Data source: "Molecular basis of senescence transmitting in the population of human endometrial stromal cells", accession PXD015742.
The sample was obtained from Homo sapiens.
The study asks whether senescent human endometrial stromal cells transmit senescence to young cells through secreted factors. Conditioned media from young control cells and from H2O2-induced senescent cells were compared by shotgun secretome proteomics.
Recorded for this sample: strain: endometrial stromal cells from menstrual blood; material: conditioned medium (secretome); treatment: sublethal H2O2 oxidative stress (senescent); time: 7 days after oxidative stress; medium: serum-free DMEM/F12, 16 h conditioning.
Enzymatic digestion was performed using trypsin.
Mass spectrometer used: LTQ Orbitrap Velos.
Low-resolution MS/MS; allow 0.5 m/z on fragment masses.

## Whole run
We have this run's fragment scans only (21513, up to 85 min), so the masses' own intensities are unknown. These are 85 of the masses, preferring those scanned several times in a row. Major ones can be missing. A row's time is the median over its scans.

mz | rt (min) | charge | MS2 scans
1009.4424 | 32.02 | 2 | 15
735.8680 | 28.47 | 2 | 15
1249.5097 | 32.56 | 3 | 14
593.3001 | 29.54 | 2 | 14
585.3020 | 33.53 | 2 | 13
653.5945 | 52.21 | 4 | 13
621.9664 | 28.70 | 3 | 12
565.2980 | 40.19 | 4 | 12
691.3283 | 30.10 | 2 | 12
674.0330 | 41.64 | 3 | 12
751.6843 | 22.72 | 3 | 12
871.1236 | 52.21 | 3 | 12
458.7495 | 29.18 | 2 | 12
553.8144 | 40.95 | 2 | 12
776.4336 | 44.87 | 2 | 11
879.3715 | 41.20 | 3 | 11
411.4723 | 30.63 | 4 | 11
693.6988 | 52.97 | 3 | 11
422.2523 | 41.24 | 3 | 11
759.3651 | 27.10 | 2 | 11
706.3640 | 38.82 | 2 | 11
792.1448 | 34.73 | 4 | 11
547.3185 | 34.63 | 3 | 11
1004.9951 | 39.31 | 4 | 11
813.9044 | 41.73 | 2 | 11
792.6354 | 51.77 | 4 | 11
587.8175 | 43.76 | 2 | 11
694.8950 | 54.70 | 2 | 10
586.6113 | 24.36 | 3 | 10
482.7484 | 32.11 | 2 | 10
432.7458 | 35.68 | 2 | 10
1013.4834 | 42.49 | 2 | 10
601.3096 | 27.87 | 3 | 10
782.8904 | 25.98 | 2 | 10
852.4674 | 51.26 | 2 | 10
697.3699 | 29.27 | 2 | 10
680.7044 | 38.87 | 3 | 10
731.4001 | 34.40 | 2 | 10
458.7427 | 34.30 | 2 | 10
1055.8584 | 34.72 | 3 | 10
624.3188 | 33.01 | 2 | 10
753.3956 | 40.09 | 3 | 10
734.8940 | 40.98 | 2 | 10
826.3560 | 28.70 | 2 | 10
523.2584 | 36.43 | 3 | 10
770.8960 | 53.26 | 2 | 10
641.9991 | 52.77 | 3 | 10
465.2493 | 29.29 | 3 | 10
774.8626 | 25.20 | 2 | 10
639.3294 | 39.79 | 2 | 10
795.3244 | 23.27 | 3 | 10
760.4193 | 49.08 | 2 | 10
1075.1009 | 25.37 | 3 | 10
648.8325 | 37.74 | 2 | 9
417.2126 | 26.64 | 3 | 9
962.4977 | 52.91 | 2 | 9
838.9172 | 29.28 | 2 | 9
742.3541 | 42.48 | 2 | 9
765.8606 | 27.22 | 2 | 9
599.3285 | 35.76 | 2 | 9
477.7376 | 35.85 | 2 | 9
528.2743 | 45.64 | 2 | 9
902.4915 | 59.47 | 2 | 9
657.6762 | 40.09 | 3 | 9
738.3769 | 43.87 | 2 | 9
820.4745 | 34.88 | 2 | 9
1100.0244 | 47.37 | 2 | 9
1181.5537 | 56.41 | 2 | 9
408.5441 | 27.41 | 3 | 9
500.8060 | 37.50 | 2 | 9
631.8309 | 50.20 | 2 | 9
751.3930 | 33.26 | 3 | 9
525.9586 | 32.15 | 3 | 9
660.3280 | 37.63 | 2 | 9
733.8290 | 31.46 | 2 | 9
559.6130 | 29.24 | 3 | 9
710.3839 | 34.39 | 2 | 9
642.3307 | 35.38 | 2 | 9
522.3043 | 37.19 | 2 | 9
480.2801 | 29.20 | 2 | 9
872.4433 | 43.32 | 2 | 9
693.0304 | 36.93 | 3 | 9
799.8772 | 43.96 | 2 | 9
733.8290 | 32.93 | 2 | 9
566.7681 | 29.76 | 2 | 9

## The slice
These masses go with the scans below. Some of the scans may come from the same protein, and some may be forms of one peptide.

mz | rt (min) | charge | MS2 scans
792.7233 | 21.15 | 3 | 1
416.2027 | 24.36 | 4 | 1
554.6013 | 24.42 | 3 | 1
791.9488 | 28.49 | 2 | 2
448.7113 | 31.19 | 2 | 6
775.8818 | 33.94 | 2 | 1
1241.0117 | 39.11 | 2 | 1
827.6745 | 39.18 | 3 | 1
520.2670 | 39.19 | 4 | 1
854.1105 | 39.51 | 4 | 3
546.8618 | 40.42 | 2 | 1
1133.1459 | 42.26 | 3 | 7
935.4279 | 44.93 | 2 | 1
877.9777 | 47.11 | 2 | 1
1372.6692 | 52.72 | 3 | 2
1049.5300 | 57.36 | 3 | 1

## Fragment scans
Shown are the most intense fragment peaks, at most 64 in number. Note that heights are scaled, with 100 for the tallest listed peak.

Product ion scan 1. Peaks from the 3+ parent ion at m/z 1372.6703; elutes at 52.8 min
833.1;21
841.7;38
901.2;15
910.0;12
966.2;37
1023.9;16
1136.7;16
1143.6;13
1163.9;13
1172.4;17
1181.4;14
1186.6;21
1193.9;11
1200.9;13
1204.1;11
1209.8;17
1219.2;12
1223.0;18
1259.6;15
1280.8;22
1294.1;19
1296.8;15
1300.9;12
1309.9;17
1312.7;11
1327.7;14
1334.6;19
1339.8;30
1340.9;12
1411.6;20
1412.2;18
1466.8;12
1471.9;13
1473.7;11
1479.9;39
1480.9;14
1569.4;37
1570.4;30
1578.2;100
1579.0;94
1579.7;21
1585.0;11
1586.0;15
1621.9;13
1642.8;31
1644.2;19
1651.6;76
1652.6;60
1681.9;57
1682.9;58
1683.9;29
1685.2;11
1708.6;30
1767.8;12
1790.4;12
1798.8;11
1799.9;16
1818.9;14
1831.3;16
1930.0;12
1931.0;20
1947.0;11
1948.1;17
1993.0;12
Top hit: NYNM[Oxidation]YIFPVHWQFGQLDQHPIDGYLSHTELAPLR (fairly high, 90%)
Protein: SPARC (SPARC, P09486)
Identified fragments: y15^2 = 841.7, y16^2 = 910.0, y10 = 1136.7, y24^2 = 1411.6, y13 = 1471.9, y25^2 = 1479.9, y27^2 = 1578.2, y14 = 1585.0, y28^2 = 1651.6, y15 = 1681.9, y15 isotope = 1682.9, y16 = 1818.9, b30^2 = 1831.3, y17 = 1947.0, y17 isotope = 1948.1

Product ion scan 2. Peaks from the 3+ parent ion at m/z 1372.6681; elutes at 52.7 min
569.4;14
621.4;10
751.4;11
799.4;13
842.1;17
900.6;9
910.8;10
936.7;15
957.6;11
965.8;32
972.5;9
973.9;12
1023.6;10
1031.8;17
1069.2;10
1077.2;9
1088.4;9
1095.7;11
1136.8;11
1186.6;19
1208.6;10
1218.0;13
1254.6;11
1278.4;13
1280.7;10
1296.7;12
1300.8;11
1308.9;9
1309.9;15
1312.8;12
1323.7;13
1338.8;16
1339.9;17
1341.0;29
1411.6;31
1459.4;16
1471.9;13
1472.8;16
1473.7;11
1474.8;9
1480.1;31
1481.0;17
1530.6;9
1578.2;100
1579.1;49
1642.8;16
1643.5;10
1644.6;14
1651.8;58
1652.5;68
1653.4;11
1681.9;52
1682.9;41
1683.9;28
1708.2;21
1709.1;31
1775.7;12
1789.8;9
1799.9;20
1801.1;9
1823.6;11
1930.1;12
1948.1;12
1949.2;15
Same precursor as scan 1 and at about the same time. Shared peaks include scan 1's y10, y13, y15, y24^2, y25^2, y27^2 and y28^2.
Top hit: NYNM[Oxidation]YIFPVHWQFGQLDQHPIDGYLSHTELAPLR (high, 99%)
Protein: SPARC (SPARC, P09486)
Identified fragments: y5 = 569.4, y7 = 799.4, y8 = 936.7, y17^2 = 973.9, y9 = 1023.6, y18^2 or b25^3 = 1031.8, y19^2 = 1088.4, y10 = 1136.8, b19^2 = 1218.0, y22^2 = 1254.6, y32^3 = 1280.7, y12-H2O = 1338.8, y24^2 = 1411.6, y13 = 1471.9, y25^2 = 1480.1, y27^2 = 1578.2, y28^2 = 1651.8, y15 = 1681.9, y15 isotope = 1682.9, y29^2 = 1708.2, y30^2 = 1789.8

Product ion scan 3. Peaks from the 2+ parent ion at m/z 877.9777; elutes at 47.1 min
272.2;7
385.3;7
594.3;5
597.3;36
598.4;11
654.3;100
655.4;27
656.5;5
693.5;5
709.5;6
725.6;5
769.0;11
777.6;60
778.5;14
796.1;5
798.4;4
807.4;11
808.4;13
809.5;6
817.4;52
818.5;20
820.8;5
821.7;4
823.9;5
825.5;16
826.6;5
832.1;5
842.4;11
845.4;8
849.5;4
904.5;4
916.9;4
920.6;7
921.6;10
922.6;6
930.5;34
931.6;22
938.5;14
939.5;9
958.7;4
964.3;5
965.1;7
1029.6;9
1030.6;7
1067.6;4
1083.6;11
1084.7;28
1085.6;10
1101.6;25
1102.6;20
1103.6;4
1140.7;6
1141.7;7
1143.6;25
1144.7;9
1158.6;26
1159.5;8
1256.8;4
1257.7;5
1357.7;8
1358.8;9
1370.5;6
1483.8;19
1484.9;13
Top hit: SNPVTLNVLYGPDLPR (high, 99%)
Protein: Pregnancy-specific beta-1-glycoprotein 6 (PSG6, Q00889)
Identified fragments: y2 = 272.2, y3 = 385.3, b6-H2O = 594.3, y5 = 597.3, y5 isotope = 598.4, y6 = 654.3, y6 isotope = 655.4, b7-NH3 = 709.5, y14^2 = 777.6, b8-H2O = 807.4, b8-NH3 = 808.4, b8-NH3 isotope = 809.5, y7 = 817.4, y7 isotope = 818.5, b8 = 825.5, b8 isotope = 826.6, b9-H2O = 920.6, b9-NH3 = 921.6, b9-NH3 isotope = 922.6, y8 = 930.5, y8 isotope = 931.6, b9 = 938.5, b9 isotope = 939.5, y9 = 1029.6, b10-H2O = 1083.6, b10-NH3 = 1084.7, b10-NH3 isotope = 1085.6, b10 = 1101.6, b10 isotope = 1102.6, b11-H2O = 1140.7, b11-NH3 = 1141.7, y10 = 1143.6, y10 isotope = 1144.7, b11 = 1158.6, b11 isotope = 1159.5, y11 = 1256.8, y12 = 1357.7, y12 isotope = 1358.8, b14 = 1483.8, b14 isotope = 1484.9

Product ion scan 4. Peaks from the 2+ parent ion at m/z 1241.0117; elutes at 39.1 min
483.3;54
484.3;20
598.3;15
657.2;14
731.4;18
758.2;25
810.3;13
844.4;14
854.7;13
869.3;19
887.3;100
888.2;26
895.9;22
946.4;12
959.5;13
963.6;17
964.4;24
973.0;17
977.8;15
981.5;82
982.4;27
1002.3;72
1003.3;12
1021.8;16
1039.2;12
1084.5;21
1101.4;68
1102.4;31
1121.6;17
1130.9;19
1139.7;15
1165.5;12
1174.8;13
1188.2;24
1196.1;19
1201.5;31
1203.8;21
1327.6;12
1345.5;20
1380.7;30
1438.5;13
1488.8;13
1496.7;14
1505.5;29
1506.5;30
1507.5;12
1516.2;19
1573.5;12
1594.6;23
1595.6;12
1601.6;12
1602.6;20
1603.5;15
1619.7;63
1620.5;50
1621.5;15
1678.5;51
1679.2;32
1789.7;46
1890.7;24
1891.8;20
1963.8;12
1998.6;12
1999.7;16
Top hit: GFSLDATGLNC[Carbamidomethyl]EDVDEC[Carbamidomethyl]DGNHR (high, 99%)
Protein: Fibrillin-2 (FBN2, P35556)
Identified fragments: y4 = 483.3, y4 isotope = 484.3, y5 = 598.3, b8-H2O = 731.4, y6 = 758.2, y13^2 = 810.3, b9-H2O = 844.4, y7-H2O = 869.3, y7 = 887.3, y7 isotope = 888.2, y16^2 = 946.4, b10-NH3 = 959.5, y17^2 = 981.5, y8 = 1002.3, y8 isotope = 1003.3, y9 = 1101.4, y9 isotope = 1102.4, y11 = 1345.5, b13 = 1380.7, y12 = 1505.5, y12 isotope = 1506.5, b15 = 1594.6, b15 isotope = 1595.6, y13-H2O = 1601.6, y13-NH3 = 1602.6, y13-NH3 isotope = 1603.5, y13 = 1619.7, y13 isotope = 1620.5, y15 = 1789.7, y16 = 1890.7, y16 isotope = 1891.8, b18 = 1998.6, b18 isotope = 1999.7

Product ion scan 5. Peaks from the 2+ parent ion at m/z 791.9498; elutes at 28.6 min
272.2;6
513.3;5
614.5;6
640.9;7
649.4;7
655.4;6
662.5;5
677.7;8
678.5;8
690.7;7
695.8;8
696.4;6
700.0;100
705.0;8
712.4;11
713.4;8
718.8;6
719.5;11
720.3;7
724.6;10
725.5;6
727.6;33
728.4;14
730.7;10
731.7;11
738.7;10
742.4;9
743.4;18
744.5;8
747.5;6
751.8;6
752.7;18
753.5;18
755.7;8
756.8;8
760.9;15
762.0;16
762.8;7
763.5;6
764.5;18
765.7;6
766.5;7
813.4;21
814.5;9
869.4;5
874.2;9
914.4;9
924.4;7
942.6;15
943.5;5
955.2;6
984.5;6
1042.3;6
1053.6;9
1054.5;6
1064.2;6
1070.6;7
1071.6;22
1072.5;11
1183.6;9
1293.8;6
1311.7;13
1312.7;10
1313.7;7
Top hit: ELLREETGAALKPR (high, 99%)
Protein: Collagen alpha-1(XVIII) chain (COL18A1, P39060)
Identified fragments: y2 = 272.2, y4 = 513.3, y11^2 = 614.5, y6 = 655.4, b13^2 = 705.0, y7 = 712.4, y13^2 = 727.6, a6 = 742.4, y8 = 813.4, y8 isotope = 814.5, y9-H2O = 924.4, y9 = 942.6, y9 isotope = 943.5, y10-H2O or b10-NH3 = 1053.6, b10 = 1070.6, y10 = 1071.6, y10 isotope = 1072.5, b11 = 1183.6, b12-H2O = 1293.8, b12 = 1311.7, b12 isotope = 1312.7

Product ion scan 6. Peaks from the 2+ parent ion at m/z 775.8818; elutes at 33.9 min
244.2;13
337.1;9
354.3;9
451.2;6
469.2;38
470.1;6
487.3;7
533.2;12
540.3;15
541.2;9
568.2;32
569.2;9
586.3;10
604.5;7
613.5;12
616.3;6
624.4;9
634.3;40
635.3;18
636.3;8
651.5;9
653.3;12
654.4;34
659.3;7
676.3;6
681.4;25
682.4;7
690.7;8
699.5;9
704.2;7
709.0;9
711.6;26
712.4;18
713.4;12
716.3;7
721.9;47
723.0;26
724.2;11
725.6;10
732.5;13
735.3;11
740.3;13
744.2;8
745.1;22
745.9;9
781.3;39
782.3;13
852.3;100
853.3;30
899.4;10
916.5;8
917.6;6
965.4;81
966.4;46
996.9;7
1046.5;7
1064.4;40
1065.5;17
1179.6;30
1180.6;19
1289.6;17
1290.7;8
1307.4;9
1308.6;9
Top hit: ENKDVLAFTC[Carbamidomethyl]EPK (high, 99%)
Protein: Pregnancy-specific beta-1-glycoprotein 3 (PSG3, Q16557) (or a close relative)
Identified fragments: y2 or b2 = 244.2, b3-H2O = 354.3, b4-H2O = 469.2, b4 = 487.3, y4 = 533.2, b5-H2O = 568.2, b5 = 586.3, y5-H2O = 616.3, y5 = 634.3, y5 isotope = 635.3, y11^2 or b11^2 = 654.4, b6-H2O = 681.4, y12^2 = 711.6, y6 = 781.3, y6 isotope = 782.3, y7 = 852.3, y7 isotope = 853.3, b8-H2O = 899.4, y8 = 965.4, y8 isotope = 966.4, y9-H2O = 1046.5, y9 = 1064.4, y9 isotope = 1065.5, y10 = 1179.6, y10 isotope = 1180.6, b11-H2O or y11-H2O = 1289.6, b11 = 1307.4

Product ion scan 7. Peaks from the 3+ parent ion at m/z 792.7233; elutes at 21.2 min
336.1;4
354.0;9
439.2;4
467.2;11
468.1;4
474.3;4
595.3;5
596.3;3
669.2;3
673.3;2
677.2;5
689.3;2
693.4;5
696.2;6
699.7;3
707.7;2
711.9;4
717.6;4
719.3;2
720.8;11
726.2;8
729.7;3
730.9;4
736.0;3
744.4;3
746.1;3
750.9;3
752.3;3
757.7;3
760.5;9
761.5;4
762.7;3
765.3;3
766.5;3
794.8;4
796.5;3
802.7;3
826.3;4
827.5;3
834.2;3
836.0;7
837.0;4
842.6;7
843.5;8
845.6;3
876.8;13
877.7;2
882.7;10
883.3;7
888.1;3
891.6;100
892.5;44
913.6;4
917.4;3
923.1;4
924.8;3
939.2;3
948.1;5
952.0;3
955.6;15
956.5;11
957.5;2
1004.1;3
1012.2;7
Top hit: SEHLKPPPGNC[Carbamidomethyl]GFEHSKPTTR (high, 99%)
Protein: Disintegrin and metalloproteinase domain-containing protein 19 (ADAM19, Q9H013)
Identified fragments: b3 = 354.0, b4 = 467.2, b4 isotope = 468.1, y4 = 474.3, b5 = 595.3, y6 = 689.3, y19^3 = 720.8, y7 = 826.3, y16-H2O^2 or y16-NH3^2 = 882.7, y16^2 = 891.6, y8 or y17^2 = 955.6

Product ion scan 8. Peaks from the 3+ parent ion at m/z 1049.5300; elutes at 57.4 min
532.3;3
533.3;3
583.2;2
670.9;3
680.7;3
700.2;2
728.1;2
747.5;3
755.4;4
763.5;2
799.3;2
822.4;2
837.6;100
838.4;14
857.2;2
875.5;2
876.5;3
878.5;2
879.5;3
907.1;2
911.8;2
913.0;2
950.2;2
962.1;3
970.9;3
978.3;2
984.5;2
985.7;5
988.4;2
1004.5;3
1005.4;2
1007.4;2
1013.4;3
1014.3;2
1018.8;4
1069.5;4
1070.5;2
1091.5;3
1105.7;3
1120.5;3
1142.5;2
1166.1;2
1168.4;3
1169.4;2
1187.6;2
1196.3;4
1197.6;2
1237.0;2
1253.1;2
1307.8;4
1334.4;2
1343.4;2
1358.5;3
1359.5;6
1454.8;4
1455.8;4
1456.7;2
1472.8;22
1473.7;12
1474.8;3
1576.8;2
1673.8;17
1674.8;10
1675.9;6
Top hit: LHLDYIGPC[Carbamidomethyl]KYIPPC[Carbamidomethyl]LDSELTEFPLR (high, 99%)
Protein: SPARC (SPARC, P09486)
Identified fragments: y4 = 532.3, b6 = 755.4, y14^2 = 837.6, y7 = 875.5, y8 = 1004.5, y8 isotope = 1005.4, b9 = 1069.5, b9 isotope = 1070.5, y9 = 1091.5, y20-H2O^2 = 1187.6, b10 = 1197.6, b12-H2O = 1455.8, y14 = 1673.8, y14 isotope = 1674.8

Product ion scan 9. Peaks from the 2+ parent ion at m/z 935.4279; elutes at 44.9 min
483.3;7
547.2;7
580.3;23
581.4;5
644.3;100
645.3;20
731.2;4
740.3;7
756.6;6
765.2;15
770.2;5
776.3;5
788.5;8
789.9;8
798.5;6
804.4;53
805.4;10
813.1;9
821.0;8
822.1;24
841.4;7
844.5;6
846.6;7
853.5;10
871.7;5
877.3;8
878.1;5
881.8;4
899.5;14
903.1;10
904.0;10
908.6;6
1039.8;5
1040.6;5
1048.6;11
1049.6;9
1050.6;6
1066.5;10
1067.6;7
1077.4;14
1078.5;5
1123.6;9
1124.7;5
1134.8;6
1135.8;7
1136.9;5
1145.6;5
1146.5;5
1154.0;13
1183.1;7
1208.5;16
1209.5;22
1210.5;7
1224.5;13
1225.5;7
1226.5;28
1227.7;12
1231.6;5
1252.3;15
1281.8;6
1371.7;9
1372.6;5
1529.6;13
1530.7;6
Top hit: NLIGTFM[Oxidation]C[Carbamidomethyl]IC[Carbamidomethyl]PPGM[Oxidation]AR (high, 99%)
Protein: Fibrillin-2 (FBN2, P35556)
Identified fragments: y5 = 547.2, y6 = 644.3, y6 isotope = 645.3, b7-NH3 = 776.3, y7 = 804.4, y7 isotope = 805.4, y14^2 = 822.1, y8-H2O = 899.5, b9-H2O = 1048.6, b9-H2O isotope = 1049.6, b9 = 1066.5, b9 isotope = 1067.6, y9 = 1077.4, y9 isotope = 1078.5, b10-H2O = 1208.5, b10-NH3 = 1209.5, b10-NH3 isotope = 1210.5, y10 = 1224.5, y10 isotope = 1225.5, b10 = 1226.5, b10 isotope = 1227.7, y11 = 1371.7, y11 isotope = 1372.6, y13 = 1529.6, y13 isotope = 1530.7

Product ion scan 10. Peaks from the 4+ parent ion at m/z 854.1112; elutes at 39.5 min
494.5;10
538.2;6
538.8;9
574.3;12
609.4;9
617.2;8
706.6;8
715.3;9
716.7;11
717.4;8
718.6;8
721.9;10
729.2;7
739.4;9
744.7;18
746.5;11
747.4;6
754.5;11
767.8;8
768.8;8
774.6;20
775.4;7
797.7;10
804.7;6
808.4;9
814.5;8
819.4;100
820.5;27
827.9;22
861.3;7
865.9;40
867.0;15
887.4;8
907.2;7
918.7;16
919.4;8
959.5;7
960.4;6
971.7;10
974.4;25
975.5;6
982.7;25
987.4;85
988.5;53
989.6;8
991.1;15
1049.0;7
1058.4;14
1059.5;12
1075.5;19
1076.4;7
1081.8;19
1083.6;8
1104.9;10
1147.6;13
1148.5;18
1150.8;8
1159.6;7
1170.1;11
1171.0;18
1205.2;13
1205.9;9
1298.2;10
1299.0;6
Top hit: VC[Carbamidomethyl]ELDENNTPM[Oxidation]C[Carbamidomethyl]VC[Carbamidomethyl]QDPTSC[Carbamidomethyl]PAPIGEFEK (fairly high, 90%)
Protein: SPARC (SPARC, P09486)
Identified fragments: y9^2 = 494.5, y10^2 = 574.3, y5 = 609.4, b5 = 617.2, b6 = 746.5, b6 isotope = 747.4, y14^2 = 774.6, y7 = 819.4, y7 isotope = 820.5, y16^2 = 918.7, b8 = 974.4, b8 isotope = 975.5, y9 = 987.4, y9 isotope = 988.5, b9-NH3 = 1058.4, b9 = 1075.5, b9 isotope = 1076.4, y10 = 1147.6, y20^2 = 1170.1, b20-H2O^2 = 1205.2, b22^2 = 1298.2

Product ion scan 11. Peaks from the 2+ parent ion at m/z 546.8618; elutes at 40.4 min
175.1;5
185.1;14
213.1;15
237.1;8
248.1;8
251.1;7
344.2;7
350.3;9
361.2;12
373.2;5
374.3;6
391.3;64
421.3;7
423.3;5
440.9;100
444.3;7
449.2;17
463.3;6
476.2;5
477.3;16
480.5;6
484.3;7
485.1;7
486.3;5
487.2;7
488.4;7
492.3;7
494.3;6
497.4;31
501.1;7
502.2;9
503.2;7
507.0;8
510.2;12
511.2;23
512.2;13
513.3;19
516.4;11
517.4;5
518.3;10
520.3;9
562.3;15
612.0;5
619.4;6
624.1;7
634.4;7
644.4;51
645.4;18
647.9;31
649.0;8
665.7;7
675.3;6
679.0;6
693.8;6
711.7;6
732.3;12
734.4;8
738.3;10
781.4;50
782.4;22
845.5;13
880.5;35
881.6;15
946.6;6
Top hit: VLVHLGLLTK (high, 99%)
Protein: Alpha-1,6-mannosylglycoprotein 6-beta-N-acetylglucosaminyltransferase A (MGAT5, Q09328)
Identified fragments: a2 = 185.1, b2 = 213.1, y2 = 248.1, y3-NH3 = 344.2, y3 = 361.2, y7^2 = 391.3, a4 = 421.3, y8^2 = 440.9, b4 = 449.2, y9^2 = 497.4, y5-H2O = 513.3, b5 = 562.3, b6 = 619.4, y6 = 644.4, y6 isotope = 645.4, b7 = 732.3, y7 = 781.4, y7 isotope = 782.4, b8 = 845.5, y8 = 880.5, y8 isotope = 881.6, b9 = 946.6

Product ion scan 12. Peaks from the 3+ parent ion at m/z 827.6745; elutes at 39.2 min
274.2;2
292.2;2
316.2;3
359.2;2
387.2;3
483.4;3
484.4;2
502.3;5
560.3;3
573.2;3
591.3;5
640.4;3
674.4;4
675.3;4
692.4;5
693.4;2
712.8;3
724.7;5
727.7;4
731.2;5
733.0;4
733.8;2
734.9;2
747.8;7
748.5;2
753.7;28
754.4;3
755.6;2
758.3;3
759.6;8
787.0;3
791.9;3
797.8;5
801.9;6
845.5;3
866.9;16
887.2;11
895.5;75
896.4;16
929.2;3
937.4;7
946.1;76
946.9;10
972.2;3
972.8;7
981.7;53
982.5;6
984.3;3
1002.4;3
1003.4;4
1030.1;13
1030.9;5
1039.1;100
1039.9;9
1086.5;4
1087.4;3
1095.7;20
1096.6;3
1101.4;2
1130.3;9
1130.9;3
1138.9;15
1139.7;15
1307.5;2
Same neutral mass as scan 4, at another charge and at about the same time. Shared peaks include scan 4's y4, y6, y8, y9, y16^2 and y17^2.
Top hit: GFSLDATGLNC[Carbamidomethyl]EDVDEC[Carbamidomethyl]DGNHR (high, 99%)
Protein: Fibrillin-2 (FBN2, P35556)
Identified fragments: b3-H2O = 274.2, b3 = 292.2, b4-H2O = 387.2, y4 = 483.4, b6 = 591.3, b7-H2O = 674.4, b7 = 692.4, b7 isotope = 693.4, y12^2 or y20-H2O^3 = 753.7, y6 = 758.3, y14^2 = 866.9, y7 or y15-NH3^2 = 887.2, y15^2 = 895.5, y16^2 = 946.1, y17^2 = 981.7, y8-H2O = 984.3, y8 = 1002.4, y18-H2O^2 = 1030.1, y18^2 = 1039.1, y19^2 = 1095.7, y9 = 1101.4, y20-H2O^2 = 1130.3, y20^2 = 1138.9

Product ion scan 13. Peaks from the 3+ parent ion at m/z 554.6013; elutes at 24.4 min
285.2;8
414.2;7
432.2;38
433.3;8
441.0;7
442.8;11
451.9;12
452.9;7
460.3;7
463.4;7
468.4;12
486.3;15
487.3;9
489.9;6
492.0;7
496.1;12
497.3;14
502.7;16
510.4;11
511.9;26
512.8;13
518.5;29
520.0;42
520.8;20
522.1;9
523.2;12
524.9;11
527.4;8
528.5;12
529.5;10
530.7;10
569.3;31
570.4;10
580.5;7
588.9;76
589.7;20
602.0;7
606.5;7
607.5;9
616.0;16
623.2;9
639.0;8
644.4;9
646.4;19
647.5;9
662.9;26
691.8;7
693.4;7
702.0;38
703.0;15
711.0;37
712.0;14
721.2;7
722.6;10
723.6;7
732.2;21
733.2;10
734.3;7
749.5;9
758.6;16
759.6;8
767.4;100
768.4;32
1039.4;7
Top hit: KLEDHC[Carbamidomethyl]FYHGTVR (high, 99%)
Protein: Disintegrin and metalloproteinase domain-containing protein 19 (ADAM19, Q9H013)
Identified fragments: y5^2 = 285.2, y4-H2O = 414.2, y4 = 432.2, y4 isotope = 433.3, b4 = 486.3, y8^2 = 520.0, y5 = 569.3, y5 isotope = 570.4, y9^2 = 588.9, b9^2 = 616.0, b5 = 623.2, b10^2 = 644.4, y10^2 = 646.4, y11-H2O^2 = 702.0, y11^2 = 711.0, y6 = 732.2, y6 isotope = 733.2, y12^2 = 767.4, y8 = 1039.4

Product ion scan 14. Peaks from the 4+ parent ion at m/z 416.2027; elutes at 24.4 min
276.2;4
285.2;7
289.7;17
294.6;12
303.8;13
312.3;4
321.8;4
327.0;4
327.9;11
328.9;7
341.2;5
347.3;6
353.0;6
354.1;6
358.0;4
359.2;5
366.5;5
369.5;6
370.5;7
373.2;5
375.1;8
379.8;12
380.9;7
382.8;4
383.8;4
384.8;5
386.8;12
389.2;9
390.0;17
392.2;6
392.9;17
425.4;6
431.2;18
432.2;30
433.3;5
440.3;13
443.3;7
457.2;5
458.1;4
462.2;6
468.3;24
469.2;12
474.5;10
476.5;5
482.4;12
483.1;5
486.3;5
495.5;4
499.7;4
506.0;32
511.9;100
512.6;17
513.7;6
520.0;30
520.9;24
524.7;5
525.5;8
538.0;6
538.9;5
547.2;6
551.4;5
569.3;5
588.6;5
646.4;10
Same neutral mass as scan 13, in a different charge state and at about the same time. Shared peaks include scan 13's b4, y4, y5, y8^2 and y10^2.
Top hit: KLEDHC[Carbamidomethyl]FYHGTVR (high, 99%)
Protein: Disintegrin and metalloproteinase domain-containing protein 19 (ADAM19, Q9H013)
Identified fragments: y3 = 375.1, y4 = 432.2, y4 isotope = 433.3, y7^2 = 440.3, b4-H2O or y11-H2O^3 = 468.3, y11^3 = 474.5, b4 = 486.3, y8^2 = 520.0, y5 = 569.3, y10^2 = 646.4

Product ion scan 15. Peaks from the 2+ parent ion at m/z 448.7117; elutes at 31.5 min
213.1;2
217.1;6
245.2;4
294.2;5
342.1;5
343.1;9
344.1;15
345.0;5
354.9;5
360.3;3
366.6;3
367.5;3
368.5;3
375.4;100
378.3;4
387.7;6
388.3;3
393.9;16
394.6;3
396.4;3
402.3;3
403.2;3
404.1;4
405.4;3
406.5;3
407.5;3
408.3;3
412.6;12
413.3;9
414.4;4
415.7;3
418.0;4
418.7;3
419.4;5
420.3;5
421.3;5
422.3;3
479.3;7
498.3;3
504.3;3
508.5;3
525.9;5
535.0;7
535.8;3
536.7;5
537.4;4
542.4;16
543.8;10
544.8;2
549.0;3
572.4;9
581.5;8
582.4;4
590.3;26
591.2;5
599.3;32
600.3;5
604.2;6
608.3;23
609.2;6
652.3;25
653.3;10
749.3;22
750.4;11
Top hit: KDMM[Oxidation]DIK (very low, 15%); or KDM[Oxidation]MDIK (very low, 10%)
Too few site-determining ions to place the modification firmly.
Protein: Intermembrane lipid transfer protein VPS13A (VPS13A, Q96RL7), if the peptide is right
Identified fragments (first sequence): y3 or b3 = 375.4

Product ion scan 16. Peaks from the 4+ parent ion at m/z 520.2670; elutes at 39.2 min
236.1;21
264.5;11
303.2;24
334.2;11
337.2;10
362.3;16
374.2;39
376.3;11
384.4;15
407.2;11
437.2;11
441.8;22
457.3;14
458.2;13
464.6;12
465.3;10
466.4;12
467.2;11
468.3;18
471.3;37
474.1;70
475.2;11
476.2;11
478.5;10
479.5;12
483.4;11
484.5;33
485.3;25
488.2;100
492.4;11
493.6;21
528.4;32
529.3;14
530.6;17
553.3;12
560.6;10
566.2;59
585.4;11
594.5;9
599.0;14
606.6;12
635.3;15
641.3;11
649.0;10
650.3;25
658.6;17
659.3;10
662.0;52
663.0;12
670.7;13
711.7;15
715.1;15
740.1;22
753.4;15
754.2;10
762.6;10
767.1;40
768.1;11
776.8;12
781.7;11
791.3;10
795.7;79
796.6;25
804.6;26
Top hit: GHVFGKPEEPSTQRGPAQR (high, 99%)
Protein: Piwi-like protein 2 (PIWIL2, Q8TC59)
Identified fragments: y2 = 303.2, y3 = 374.2, y4 = 471.3, y5 = 528.4, y5 isotope = 529.3, b14-H2O^2 = 767.1, b15^2 = 804.6

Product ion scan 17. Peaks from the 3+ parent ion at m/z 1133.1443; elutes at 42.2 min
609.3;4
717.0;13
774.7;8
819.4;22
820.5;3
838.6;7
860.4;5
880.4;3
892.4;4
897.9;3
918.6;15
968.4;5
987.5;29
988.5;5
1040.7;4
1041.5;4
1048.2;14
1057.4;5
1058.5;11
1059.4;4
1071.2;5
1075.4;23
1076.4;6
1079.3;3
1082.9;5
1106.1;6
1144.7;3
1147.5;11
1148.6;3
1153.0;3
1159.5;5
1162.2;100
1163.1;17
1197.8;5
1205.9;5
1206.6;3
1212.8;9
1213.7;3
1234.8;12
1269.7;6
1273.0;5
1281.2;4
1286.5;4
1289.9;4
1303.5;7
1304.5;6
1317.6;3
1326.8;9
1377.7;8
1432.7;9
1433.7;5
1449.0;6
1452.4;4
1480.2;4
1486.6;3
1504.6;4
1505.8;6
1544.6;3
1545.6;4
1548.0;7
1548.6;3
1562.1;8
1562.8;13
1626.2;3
Relative to scan 10, the neutral mass is about 16.00 Da lighter. Shared peaks include scan 10's b9, y5, y7, y9, y10, y14^2 and y16^2. Moved by the same mass, divided by the ion's charge: that scan's y20^2 to 1162.2.
Top hit: VC[Carbamidomethyl]ELDENNTPMC[Carbamidomethyl]VC[Carbamidomethyl]QDPTSC[Carbamidomethyl]PAPIGEFEK (high, 99%)
Protein: SPARC (SPARC, P09486)
Identified fragments: y5 = 609.3, y13^2 = 717.0, y14^2 = 774.7, y7 = 819.4, y7 isotope = 820.5, y15^2 = 838.6, b7 = 860.4, y16^2 = 918.6, y9 = 987.5, y9 isotope = 988.5, y18^2 = 1048.2, b9-H2O = 1057.4, b9-NH3 = 1058.5, b9-NH3 isotope = 1059.4, b9 = 1075.4, b9 isotope = 1076.4, y10 = 1147.5, y10 isotope = 1148.6, y20^2 = 1162.2, y21^2 = 1212.8, y11 = 1234.8, y22^2 = 1269.7, b11-NH3 = 1286.5, b11 = 1303.5, b11 isotope = 1304.5, y23^2 = 1326.8, y13 = 1432.7, y13 isotope = 1433.7, b13-H2O = 1544.6, b13-NH3 = 1545.6, b13 = 1562.8, b28^2 = 1626.2

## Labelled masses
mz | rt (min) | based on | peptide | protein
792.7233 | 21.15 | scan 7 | SEHLKPPPGNC[Carbamidomethyl]GFEHSKPTTR | ADAM19
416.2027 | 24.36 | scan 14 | KLEDHC[Carbamidomethyl]FYHGTVR | ADAM19
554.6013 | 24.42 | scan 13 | KLEDHC[Carbamidomethyl]FYHGTVR | ADAM19
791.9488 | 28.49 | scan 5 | ELLREETGAALKPR | COL18A1
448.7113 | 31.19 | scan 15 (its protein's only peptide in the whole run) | KDMM[Oxidation]DIK (only a guess) | VPS13A, if the peptide is right (rests on one peptide)
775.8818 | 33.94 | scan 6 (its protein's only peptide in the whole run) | ENKDVLAFTC[Carbamidomethyl]EPK | PSG3 (or a close relative) (rests on one peptide)
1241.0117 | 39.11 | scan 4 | GFSLDATGLNC[Carbamidomethyl]EDVDEC[Carbamidomethyl]DGNHR | FBN2
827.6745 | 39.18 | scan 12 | GFSLDATGLNC[Carbamidomethyl]EDVDEC[Carbamidomethyl]DGNHR | FBN2
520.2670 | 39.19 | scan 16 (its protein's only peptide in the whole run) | GHVFGKPEEPSTQRGPAQR | PIWIL2 (rests on one peptide)
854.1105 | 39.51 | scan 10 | VC[Carbamidomethyl]ELDENNTPM[Oxidation]C[Carbamidomethyl]VC[Carbamidomethyl]QDPTSC[Carbamidomethyl]PAPIGEFEK | SPARC
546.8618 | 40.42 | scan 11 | VLVHLGLLTK | MGAT5
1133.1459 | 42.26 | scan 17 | VC[Carbamidomethyl]ELDENNTPMC[Carbamidomethyl]VC[Carbamidomethyl]QDPTSC[Carbamidomethyl]PAPIGEFEK | SPARC
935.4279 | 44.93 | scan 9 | NLIGTFM[Oxidation]C[Carbamidomethyl]IC[Carbamidomethyl]PPGM[Oxidation]AR | FBN2
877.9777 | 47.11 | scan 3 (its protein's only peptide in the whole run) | SNPVTLNVLYGPDLPR | PSG6 (rests on one peptide)
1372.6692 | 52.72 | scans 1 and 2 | NYNM[Oxidation]YIFPVHWQFGQLDQHPIDGYLSHTELAPLR | SPARC
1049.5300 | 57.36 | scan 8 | LHLDYIGPC[Carbamidomethyl]KYIPPC[Carbamidomethyl]LDSELTEFPLR | SPARC

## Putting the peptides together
- Scans 1, 2, 8, 10 and 17: 3 peptides of SPARC (SPARC, P09486). These scans cover residues 82-110, 141-166 and 223-256 of its 303 residues.
- Scans 4, 9 and 12: 2 peptides of Fibrillin-2 (FBN2, P35556). These scans cover residues 2314-2329 and 2602-2623 of its 2912 residues.
- Scans 7, 13 and 14: 2 peptides of Disintegrin and metalloproteinase domain-containing protein 19 (ADAM19, Q9H013). These scans cover residues 108-120 and 164-184 of its 955 residues.